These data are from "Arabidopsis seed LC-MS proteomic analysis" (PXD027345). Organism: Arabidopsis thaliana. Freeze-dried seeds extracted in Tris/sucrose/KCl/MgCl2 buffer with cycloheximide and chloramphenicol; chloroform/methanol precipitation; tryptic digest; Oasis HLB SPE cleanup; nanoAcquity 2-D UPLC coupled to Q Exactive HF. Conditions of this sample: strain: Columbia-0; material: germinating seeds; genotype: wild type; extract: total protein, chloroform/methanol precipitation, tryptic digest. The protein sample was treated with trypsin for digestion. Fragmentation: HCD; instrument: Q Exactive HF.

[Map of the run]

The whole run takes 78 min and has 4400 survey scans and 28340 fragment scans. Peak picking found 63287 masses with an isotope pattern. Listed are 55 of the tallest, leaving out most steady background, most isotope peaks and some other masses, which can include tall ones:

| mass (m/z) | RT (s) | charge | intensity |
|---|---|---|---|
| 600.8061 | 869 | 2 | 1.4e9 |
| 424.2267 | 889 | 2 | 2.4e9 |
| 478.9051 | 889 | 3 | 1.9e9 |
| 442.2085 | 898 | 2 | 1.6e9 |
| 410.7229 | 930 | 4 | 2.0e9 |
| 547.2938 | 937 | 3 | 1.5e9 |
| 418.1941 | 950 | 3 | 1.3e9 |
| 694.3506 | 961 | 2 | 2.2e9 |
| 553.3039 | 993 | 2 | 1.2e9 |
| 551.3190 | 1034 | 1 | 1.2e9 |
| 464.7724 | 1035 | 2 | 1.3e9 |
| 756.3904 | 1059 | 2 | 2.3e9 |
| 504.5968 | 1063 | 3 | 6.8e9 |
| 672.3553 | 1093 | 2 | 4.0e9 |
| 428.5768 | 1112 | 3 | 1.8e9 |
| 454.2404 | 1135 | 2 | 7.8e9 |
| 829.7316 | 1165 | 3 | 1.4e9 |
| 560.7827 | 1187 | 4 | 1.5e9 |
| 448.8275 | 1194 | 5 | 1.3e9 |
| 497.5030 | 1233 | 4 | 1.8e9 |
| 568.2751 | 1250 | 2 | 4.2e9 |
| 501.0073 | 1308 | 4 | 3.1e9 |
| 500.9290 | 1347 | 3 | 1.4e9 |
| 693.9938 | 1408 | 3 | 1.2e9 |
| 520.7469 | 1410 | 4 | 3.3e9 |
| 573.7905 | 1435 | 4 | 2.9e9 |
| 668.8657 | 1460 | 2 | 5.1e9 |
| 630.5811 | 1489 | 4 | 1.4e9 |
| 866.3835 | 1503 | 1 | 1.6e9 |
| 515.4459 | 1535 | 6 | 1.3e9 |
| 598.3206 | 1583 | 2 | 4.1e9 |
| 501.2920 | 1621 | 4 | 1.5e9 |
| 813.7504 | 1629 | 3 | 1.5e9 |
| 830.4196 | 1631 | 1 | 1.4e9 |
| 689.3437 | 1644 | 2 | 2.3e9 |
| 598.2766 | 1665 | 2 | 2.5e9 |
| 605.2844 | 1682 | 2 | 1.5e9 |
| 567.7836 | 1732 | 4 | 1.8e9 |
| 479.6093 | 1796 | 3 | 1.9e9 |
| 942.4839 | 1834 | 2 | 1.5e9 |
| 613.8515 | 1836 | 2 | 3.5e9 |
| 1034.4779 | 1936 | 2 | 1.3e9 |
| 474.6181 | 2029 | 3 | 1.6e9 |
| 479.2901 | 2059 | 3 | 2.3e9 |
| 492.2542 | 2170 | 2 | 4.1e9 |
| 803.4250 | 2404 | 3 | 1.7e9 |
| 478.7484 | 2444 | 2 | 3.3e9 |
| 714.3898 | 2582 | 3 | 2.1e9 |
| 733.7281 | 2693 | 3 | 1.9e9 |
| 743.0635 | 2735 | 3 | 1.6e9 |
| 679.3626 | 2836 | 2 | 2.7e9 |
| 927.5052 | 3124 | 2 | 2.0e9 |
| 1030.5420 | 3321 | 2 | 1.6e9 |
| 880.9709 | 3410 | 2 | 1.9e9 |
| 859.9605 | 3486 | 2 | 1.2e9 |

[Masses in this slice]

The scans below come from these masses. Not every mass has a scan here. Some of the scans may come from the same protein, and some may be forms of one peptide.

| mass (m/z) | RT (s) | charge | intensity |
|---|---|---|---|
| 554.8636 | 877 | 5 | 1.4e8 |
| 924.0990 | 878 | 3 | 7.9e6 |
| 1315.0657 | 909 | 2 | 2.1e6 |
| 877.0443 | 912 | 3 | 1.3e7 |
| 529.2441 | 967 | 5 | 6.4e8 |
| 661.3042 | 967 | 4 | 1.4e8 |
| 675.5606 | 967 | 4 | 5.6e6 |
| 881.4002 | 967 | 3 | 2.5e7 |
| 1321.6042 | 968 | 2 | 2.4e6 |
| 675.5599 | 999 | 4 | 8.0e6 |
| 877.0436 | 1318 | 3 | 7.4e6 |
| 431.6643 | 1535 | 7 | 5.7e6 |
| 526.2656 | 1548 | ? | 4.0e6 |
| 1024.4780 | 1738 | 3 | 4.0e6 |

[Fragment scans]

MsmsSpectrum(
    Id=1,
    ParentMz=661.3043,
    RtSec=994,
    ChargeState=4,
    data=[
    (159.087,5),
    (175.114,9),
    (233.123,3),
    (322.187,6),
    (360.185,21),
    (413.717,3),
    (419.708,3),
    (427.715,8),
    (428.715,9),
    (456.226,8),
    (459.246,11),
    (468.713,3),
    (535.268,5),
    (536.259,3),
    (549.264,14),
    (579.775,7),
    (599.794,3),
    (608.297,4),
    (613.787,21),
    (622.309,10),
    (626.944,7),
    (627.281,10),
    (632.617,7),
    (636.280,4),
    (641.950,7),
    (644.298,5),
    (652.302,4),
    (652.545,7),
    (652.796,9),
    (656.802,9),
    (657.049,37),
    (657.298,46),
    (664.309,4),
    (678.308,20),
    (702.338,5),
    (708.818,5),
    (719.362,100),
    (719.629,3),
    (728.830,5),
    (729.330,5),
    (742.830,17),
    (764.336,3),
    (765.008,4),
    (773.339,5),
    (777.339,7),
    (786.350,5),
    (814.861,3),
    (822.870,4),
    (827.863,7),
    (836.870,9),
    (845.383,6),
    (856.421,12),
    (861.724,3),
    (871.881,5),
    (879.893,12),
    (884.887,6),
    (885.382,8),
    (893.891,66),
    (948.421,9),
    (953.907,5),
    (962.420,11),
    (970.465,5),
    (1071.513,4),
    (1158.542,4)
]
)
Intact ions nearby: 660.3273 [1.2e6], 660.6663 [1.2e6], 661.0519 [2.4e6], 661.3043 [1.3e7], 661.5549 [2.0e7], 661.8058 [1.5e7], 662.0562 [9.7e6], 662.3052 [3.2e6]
Peptide: RRPGGGSGEGWEEESTNHPYHFR (confident)
Explained peaks: y2 322.187, y5(2+) 360.185, b9(2+) 427.715, y6(2+) 428.715, b10(2+) 456.226, y3 459.246, y8(2+) 536.259, b11(2+) 549.264, y9(2+) 579.775, b12(2+) 613.787, y4 622.309, b18(3+) 641.950, y10(2+) 644.298, p-18(4+) 656.802, p-17(4+) 657.049, p-17(4+) isotope 657.298, b13(2+) 678.308, y5-17 702.338, y11(2+) 708.818, y5 719.362, b14(2+) 742.830, y12-18(2+) 764.336, y12(2+) 773.339, y21(3+) 777.339, b15(2+) 786.350, b16-18(2+) 827.863, b16(2+) 836.870, y6 856.421, b17-18(2+) 884.887, b17-17(2+) 885.382, b17(2+) 893.891, b18-17(2+) 953.907, b18(2+) 962.420, y7 970.465, y8 1071.513, y9 1158.542

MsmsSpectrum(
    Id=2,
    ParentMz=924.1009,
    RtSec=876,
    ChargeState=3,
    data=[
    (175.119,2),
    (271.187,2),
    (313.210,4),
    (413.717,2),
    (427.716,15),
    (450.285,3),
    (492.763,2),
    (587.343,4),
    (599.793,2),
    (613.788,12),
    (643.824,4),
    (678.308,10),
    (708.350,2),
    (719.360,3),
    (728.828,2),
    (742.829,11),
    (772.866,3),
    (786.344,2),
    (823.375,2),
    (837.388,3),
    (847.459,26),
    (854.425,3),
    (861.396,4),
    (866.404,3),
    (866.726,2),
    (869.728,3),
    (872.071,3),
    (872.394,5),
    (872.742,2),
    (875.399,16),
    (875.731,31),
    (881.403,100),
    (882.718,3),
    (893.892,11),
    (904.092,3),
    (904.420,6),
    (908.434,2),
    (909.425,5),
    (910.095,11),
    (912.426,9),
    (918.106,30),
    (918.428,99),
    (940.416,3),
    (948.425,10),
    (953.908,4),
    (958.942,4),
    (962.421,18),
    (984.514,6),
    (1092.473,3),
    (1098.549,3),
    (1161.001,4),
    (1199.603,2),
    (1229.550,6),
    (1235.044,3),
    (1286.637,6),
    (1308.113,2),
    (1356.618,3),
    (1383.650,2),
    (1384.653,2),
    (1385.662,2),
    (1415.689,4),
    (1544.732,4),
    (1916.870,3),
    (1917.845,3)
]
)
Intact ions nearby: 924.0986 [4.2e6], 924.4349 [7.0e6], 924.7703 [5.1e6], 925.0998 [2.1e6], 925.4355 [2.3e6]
Compared with scan 1, this peptide measures about 128.09 Da heavier. Recurring here: that scan's b9(2+), b12(2+), b13(2+), b14(2+), b15(2+), b17(2+) and b18(2+). Shifted by that mass, divided by the ion's charge: scan 1's y2 to 450.285 (y3 here), y3 to 587.343 (y4 here), y5 to 847.459 (y6 here), y6 to 984.514 (y7 here), y6(2+) to 492.763 (y7(2+) here).
Peptide: RRPGGGSGEGWEEESTNHPYHFRK (confident)
Explained peaks: b2 313.210, b9(2+) 427.716, y3 450.285, y7(2+) 492.763, y4 587.343, b12(2+) 613.788, y10(2+) 643.824, b13(2+) 678.308, y11(2+) 708.350, b14(2+) 742.829, y12(2+) 772.866, b15(2+) 786.344, y13(2+) 837.388, y6 847.459, b9 854.425, y23(3+) 872.071, b17(2+) 893.892, p-18(3+) 918.106, p-17(3+) 918.428, b18-17(2+) 953.908, y15(2+) 958.942, b18(2+) 962.421, y7 984.514, b20(2+) 1092.473, y8 1098.549, b21(2+) 1161.001, y9 1199.603, y22(2+) 1229.550, y10 1286.637, y11 1415.689, y12 1544.732, y15 1916.870

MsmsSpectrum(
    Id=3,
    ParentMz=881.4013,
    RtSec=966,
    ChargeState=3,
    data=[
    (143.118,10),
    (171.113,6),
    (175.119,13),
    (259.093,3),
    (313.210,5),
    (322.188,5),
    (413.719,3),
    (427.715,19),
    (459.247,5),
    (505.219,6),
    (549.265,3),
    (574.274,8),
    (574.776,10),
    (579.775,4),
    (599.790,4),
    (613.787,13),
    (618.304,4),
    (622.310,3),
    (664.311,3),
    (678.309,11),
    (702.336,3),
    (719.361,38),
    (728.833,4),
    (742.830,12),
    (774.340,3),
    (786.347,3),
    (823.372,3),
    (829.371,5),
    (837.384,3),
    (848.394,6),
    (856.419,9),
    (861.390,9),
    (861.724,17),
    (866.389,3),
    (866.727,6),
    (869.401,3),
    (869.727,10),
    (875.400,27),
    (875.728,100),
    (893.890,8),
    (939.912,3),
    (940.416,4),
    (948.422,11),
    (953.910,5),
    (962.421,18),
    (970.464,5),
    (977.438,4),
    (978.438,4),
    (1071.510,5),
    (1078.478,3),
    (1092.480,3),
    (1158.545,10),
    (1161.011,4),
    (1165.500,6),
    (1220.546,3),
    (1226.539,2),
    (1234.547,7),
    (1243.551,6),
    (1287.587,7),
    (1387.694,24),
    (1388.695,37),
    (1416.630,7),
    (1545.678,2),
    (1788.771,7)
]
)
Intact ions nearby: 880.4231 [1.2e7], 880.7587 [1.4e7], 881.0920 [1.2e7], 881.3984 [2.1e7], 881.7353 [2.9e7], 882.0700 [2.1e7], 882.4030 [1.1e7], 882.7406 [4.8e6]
The same neutral mass as scan 1, in a different charge state and at about the same time. Recurring here: scan 1's y3, y4, y5, y6, y7, y8, y9 and y9(2+).
Peptide: RRPGGGSGEGWEEESTNHPYHFR (confident)
Explained peaks: y1 175.119, int(EE) 259.093, b2 313.210, y2 322.188, b9(2+) 427.715, y3 459.247, b11(2+) 549.265, y9(2+) 579.775, b12(2+) 613.787, y4 622.310, b13(2+) 678.309, y5-17 702.336, y5 719.361, b14(2+) 742.830, b15(2+) 786.347, y22(3+) 829.371, y6 856.419, p-18(3+) 875.400, p-17(3+) 875.728, b17(2+) 893.890, b18-17(2+) 953.910, b18(2+) 962.421, y7 970.464, y8 1071.510, b20(2+) 1092.480, y9 1158.545, b21(2+) 1161.011, y21(2+) 1165.500, b22(2+) 1234.547, y22(2+) 1243.551, y10 1287.587, y11 1416.630, y12 1545.678, y14 1788.771

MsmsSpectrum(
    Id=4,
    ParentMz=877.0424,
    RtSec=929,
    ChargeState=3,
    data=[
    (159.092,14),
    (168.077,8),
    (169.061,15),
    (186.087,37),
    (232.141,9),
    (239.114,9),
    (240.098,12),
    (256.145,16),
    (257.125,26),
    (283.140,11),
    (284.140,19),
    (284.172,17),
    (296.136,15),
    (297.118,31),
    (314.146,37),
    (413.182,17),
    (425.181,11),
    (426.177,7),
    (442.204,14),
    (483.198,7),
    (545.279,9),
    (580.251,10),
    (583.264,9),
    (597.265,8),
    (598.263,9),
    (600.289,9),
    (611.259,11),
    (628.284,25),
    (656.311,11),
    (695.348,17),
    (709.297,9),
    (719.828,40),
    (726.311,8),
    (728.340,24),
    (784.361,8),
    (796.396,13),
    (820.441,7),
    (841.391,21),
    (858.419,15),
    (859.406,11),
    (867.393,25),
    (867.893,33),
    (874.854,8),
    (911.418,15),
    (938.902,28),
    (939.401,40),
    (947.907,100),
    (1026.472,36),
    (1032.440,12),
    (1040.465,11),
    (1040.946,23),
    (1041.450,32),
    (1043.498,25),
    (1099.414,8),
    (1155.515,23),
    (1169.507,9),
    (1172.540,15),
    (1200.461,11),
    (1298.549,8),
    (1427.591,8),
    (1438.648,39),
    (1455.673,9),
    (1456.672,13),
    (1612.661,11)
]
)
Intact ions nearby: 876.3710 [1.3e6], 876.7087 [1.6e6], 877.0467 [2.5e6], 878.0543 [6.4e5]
Peptide: GQQQWRGQGQEEEEDMSENVHK (probable)
Explained peaks: immonium W 159.092, b2-18 168.077, b2-17 169.061, b2 186.087, y2 284.172, b3-18 296.136, b3-17 297.118, b3 314.146, b4-17 425.181, b4 442.204, a5 600.289, b5-17 611.259, b5 628.284, y6-18 695.348

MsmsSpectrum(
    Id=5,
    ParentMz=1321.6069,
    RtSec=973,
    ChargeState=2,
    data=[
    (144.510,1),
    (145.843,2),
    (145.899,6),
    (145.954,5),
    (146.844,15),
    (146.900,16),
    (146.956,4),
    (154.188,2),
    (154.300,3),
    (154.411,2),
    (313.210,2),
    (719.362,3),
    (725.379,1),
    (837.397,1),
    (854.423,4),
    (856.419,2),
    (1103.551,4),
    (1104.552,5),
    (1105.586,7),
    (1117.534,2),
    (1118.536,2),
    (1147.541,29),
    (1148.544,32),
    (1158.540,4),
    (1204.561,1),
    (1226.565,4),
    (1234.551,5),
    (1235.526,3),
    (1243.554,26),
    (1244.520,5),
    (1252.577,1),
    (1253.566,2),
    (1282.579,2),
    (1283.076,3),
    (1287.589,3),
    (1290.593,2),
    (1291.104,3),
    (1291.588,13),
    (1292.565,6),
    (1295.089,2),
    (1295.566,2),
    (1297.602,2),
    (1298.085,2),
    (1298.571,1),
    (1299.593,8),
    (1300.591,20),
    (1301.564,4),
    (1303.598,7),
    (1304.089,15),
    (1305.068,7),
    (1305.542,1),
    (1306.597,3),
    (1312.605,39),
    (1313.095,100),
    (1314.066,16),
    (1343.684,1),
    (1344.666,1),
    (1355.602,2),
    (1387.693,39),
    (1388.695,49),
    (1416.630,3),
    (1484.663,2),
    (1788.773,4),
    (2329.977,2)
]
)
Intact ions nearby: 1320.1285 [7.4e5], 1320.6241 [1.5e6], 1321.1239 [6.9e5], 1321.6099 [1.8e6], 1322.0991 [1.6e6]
The same neutral mass as scan 1, in a different charge state and at about the same time. Shared peaks include that scan's y5, y6 and y9.
Peptide: RRPGGGSGEGWEEESTNHPYHFR (probable)
Explained peaks: b2 313.210, y5 719.362, b8 725.379, b9-17 837.397, b9 854.423, y6 856.419, y9 1158.540, b12 1226.565, b22(2+) 1234.551, y22(2+) 1243.554, y10 1287.589, p-18(2+) 1312.605, p-17(2+) 1313.095, b13 1355.602, y11 1416.630, b14 1484.663, y14 1788.773, y21 2329.977

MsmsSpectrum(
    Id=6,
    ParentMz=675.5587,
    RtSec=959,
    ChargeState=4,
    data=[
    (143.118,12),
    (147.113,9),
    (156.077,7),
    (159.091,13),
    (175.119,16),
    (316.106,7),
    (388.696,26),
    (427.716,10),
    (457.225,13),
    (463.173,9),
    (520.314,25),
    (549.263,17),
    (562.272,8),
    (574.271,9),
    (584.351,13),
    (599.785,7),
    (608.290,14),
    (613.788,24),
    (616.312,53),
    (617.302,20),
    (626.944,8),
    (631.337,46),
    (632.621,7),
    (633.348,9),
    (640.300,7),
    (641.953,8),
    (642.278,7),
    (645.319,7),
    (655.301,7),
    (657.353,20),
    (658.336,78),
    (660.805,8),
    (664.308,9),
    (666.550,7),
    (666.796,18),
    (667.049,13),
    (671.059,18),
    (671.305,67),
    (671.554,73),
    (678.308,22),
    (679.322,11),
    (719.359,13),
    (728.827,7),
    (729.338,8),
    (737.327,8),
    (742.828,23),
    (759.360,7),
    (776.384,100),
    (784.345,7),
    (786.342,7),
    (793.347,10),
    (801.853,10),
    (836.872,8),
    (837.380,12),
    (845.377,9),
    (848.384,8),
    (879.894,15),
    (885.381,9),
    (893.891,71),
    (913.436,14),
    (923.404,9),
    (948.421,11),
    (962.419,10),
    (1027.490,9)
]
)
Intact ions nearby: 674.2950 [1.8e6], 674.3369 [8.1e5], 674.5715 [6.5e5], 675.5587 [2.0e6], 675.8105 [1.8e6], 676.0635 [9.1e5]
Compared with scan 1, this peptide measures about 57.02 Da heavier. Shared peaks include that scan's b12(2+), b13(2+), b14(2+), b15(2+), b16(2+), b17(2+), b18(2+) and b18(3+). Moved by the same mass, divided by the ion's charge: scan 1's y4 to 679.322, y5 to 776.384, y5(2+) to 388.696, y6 to 913.436, y6(2+) to 457.225.
Peptide: RRPGGGSGEGWEEESTNHPYH[Carbamidomethyl]FR (likely)
Explained peaks: immonium W 159.091, y1 175.119, y5(2+) 388.696, b9(2+) 427.716, y6(2+) 457.225, b11(2+) 549.263, y9-17(2+) 599.785, y9(2+) 608.290, b12(2+) 613.788, b18(3+) 641.953, p-18(4+) 671.059, p-17(4+) 671.305, p-17(4+) isotope 671.554, b13(2+) 678.308, y4 679.322, y11-17(2+) 728.827, y11(2+) 737.327, b14(2+) 742.828, y5-17 759.360, y5 776.384, b15(2+) 786.342, b21(3+) 793.347, y12(2+) 801.853, b16(2+) 836.872, b9-17 837.380, y22(3+) 848.384, b17-17(2+) 885.381, b17(2+) 893.891, y6 913.436, y14(2+) 923.404, b18(2+) 962.419, y7 1027.490

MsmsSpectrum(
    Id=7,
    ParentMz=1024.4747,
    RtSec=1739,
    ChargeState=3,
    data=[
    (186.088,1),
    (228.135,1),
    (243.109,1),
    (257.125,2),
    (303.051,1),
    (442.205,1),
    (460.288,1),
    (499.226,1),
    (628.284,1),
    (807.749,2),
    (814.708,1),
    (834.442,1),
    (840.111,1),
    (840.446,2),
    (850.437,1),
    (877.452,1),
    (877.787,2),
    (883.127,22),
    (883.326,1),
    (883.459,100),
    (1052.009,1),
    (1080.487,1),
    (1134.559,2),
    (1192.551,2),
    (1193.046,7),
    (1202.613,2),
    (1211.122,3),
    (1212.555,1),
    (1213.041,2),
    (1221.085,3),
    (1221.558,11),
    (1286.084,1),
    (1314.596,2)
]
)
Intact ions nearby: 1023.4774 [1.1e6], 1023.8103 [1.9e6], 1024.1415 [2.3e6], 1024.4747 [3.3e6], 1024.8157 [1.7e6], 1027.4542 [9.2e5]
Peptide: GQQQWRGQGQEEEEDMSENVHKVVSR selected as M+1 (possible) / GQQQWRGQGQEEEEDMSEN[Deamidated]VHKVVSR (unlikely)
Deamidation and a 13C precursor both add about 1 Da.
Explained peaks (best match): b2 186.088, b4 442.205, y4 460.288, b5 628.284, y21-18(2+) 1213.041

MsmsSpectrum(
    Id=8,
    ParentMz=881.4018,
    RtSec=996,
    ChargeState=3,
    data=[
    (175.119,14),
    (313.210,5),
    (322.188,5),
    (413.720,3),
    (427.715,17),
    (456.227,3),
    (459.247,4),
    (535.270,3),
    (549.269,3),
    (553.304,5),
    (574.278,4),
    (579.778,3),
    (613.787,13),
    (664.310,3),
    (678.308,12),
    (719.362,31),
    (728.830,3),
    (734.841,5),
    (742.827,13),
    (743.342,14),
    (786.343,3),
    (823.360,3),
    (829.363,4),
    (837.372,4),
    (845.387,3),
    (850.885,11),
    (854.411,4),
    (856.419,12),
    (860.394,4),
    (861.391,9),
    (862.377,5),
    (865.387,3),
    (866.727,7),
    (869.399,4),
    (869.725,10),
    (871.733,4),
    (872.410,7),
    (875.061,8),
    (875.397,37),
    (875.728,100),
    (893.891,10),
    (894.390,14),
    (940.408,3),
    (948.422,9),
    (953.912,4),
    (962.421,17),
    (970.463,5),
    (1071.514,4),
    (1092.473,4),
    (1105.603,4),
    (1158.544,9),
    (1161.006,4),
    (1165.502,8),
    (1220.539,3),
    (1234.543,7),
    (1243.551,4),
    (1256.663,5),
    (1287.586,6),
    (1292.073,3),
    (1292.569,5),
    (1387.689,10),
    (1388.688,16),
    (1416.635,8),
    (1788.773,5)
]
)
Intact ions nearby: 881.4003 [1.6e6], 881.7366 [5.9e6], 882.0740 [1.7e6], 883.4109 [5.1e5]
Same precursor as scan 3. Recurring here: scan 3's y9, y9(2+), y10, y11, y14, y21(2+), y22(2+) and y22(3+).
Peptide: RRPGGGSGEGWEEESTNHPYHFR (confident)
Explained peaks: y1 175.119, b2 313.210, y2 322.188, b9(2+) 427.715, b10(2+) 456.227, y3 459.247, b11(2+) 549.269, y9(2+) 579.778, b12(2+) 613.787, b13(2+) 678.308, y5 719.362, b14(2+) 742.827, b15(2+) 786.343, y22(3+) 829.363, y6 856.419, p-18(3+) 875.397, p-17(3+) 875.728, b17(2+) 893.891, b17(2+) isotope 894.390, b18-17(2+) 953.912, b18(2+) 962.421, y7 970.463, y8 1071.514, b20(2+) 1092.473, y9 1158.544, b21(2+) 1161.006, y21(2+) 1165.502, b22(2+) 1234.543, y22(2+) 1243.551, y10 1287.586, y11 1416.635, y14 1788.773

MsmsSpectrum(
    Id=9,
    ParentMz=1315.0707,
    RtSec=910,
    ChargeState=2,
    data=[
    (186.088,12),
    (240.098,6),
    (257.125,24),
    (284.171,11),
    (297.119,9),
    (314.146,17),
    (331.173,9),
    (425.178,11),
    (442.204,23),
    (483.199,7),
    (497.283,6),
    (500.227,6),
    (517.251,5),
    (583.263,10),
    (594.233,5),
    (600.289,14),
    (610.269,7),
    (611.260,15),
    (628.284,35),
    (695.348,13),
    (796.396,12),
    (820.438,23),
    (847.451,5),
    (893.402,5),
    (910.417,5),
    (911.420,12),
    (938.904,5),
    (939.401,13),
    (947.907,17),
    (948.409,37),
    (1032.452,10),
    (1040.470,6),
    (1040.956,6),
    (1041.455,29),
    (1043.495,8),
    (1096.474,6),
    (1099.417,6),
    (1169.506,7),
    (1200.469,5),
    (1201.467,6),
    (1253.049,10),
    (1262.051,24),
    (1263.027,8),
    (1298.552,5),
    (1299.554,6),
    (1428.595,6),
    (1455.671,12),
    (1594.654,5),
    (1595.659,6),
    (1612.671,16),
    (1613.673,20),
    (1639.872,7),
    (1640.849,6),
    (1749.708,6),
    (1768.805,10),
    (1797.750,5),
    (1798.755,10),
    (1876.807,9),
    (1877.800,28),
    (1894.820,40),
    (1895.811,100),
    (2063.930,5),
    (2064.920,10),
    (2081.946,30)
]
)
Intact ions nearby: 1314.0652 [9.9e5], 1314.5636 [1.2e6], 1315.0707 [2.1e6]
The same neutral mass as scan 4, at another charge and at about the same time. Shared peaks include that scan's b2, b3, b4, b5 and y2.
Peptide: GQQQWRGQGQEEEEDMSENVHK (probable)
Explained peaks: b2 186.088, y2 284.171, b3-17 297.119, b3 314.146, b4-17 425.178, b4 442.204, y4 497.283, a5 600.289, b5-18 610.269, b5-17 611.260, b5 628.284, y6-18 695.348

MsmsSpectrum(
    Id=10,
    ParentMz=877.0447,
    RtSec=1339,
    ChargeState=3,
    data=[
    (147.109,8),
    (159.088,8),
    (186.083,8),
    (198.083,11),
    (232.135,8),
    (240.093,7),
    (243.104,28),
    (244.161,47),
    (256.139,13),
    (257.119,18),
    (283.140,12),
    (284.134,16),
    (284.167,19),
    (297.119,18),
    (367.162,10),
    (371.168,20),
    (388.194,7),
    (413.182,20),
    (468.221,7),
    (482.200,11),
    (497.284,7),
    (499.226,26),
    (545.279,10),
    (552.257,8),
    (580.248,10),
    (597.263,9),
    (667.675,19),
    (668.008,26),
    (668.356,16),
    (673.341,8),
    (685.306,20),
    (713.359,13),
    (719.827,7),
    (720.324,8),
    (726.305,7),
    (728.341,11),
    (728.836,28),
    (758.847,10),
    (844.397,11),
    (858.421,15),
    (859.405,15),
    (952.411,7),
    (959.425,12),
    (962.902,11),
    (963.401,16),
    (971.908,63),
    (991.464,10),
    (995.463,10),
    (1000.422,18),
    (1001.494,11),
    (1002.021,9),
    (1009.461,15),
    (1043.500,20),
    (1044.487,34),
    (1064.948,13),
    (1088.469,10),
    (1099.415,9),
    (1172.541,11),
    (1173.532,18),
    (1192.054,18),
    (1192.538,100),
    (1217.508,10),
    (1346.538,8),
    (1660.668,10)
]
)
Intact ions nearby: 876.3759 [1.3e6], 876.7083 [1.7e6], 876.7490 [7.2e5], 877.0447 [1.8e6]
Peptide: GQQQWRGQGQEEEEDMSENVHK (probable)
Explained peaks: y2 284.167, b3-17 297.119, y4 497.284, y6 713.359, y7 844.397, y8 959.425, b9-17 1009.461, y9 1088.469, y10 1217.508, y11 1346.538, y14 1660.668

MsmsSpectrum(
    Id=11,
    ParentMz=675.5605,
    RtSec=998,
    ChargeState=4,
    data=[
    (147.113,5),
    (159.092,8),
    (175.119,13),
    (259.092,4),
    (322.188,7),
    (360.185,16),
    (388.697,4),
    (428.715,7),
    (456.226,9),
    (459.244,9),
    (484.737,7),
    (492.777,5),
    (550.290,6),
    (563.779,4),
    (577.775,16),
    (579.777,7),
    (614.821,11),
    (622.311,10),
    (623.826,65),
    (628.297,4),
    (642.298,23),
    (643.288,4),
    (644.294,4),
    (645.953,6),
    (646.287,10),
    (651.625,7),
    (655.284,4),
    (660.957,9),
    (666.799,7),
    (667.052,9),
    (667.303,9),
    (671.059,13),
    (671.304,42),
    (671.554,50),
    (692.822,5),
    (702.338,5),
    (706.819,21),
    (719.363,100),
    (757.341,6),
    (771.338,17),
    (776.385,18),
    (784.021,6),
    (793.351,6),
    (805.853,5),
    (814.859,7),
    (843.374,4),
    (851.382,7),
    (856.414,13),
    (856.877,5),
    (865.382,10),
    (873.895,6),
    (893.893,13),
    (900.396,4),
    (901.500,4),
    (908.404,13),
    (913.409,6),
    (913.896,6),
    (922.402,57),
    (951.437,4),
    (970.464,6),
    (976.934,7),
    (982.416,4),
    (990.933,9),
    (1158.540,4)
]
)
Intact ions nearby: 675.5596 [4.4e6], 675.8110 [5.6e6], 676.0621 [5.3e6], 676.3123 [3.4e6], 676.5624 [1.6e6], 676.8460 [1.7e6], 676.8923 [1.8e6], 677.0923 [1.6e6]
Peptide: [Carbamidomethyl]-RRPGGGSGEGWEEESTNHPYHFR (unlikely) / RRPGGGSGE[Carbamidomethyl]GWEEESTNHPYHFR (unlikely)
The fragments leave the site open.
Explained peaks (best match): immonium W 159.092, y1 175.119, int(EE) 259.092, y2 322.188, y5(2+) 360.185, y6(2+) 428.715, b9(2+) 456.226, y3 459.244, b10(2+) 484.737, b11(2+) 577.775, y9(2+) 579.777, y4 622.311, b12(2+) 642.298, y10(2+) 644.294, b18(3+) 660.957, p-18(4+) 671.059, p-17(4+) 671.304, p-17(4+) isotope 671.554, y5-17 702.338, b13(2+) 706.819, y5 719.363, b14(2+) 771.338, b21(3+) 793.351, b15-18(2+) 805.853, b15(2+) 814.859, b16(2+) 865.382, b17-17(2+) 913.896, b17(2+) 922.402, b10-17 951.437, y7 970.464, b18-17(2+) 982.416, b18(2+) 990.933, y9 1158.540

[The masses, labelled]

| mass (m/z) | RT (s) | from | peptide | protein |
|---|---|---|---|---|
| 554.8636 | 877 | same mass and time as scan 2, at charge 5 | RRPGGGSGEGWEEESTNHPYHFRK | PAP85 |
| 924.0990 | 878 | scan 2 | RRPGGGSGEGWEEESTNHPYHFRK | PAP85 |
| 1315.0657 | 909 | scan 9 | GQQQWRGQGQEEEEDMSENVHK | a variant or close relative of PAP85 |
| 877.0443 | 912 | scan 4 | GQQQWRGQGQEEEEDMSENVHK | a variant or close relative of PAP85 |
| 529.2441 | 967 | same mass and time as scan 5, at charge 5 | RRPGGGSGEGWEEESTNHPYHFR | PAP85 |
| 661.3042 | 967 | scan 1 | RRPGGGSGEGWEEESTNHPYHFR | PAP85 |
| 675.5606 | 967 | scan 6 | RRPGGGSGEGWEEESTNHPYH[Carbamidomethyl]FR (uncertain) | PAP85, if the peptide is right |
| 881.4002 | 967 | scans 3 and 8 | RRPGGGSGEGWEEESTNHPYHFR | PAP85 |
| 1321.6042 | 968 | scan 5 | RRPGGGSGEGWEEESTNHPYHFR | PAP85 |
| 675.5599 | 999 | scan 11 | [Carbamidomethyl]-RRPGGGSGEGWEEESTNHPYHFR (only a guess) | PAP85, if the peptide is right |
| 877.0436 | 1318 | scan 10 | GQQQWRGQGQEEEEDMSENVHK | a variant or close relative of PAP85 |
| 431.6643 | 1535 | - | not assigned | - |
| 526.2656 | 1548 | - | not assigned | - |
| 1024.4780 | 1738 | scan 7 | GQQQWRGQGQEEEEDMSENVHKVVSR selected as M+1 (only a guess) | a variant or close relative of PAP85, if the peptide is right |

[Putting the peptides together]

- Scans 1, 2, 3, 4, 5, 8, 9 and 10: 3 peptides of Vicilin-like seed storage protein At3g22640 (PAP85, Q9LUJ7) or of its close relatives. Scans 6, 7 and 11 may belong here too.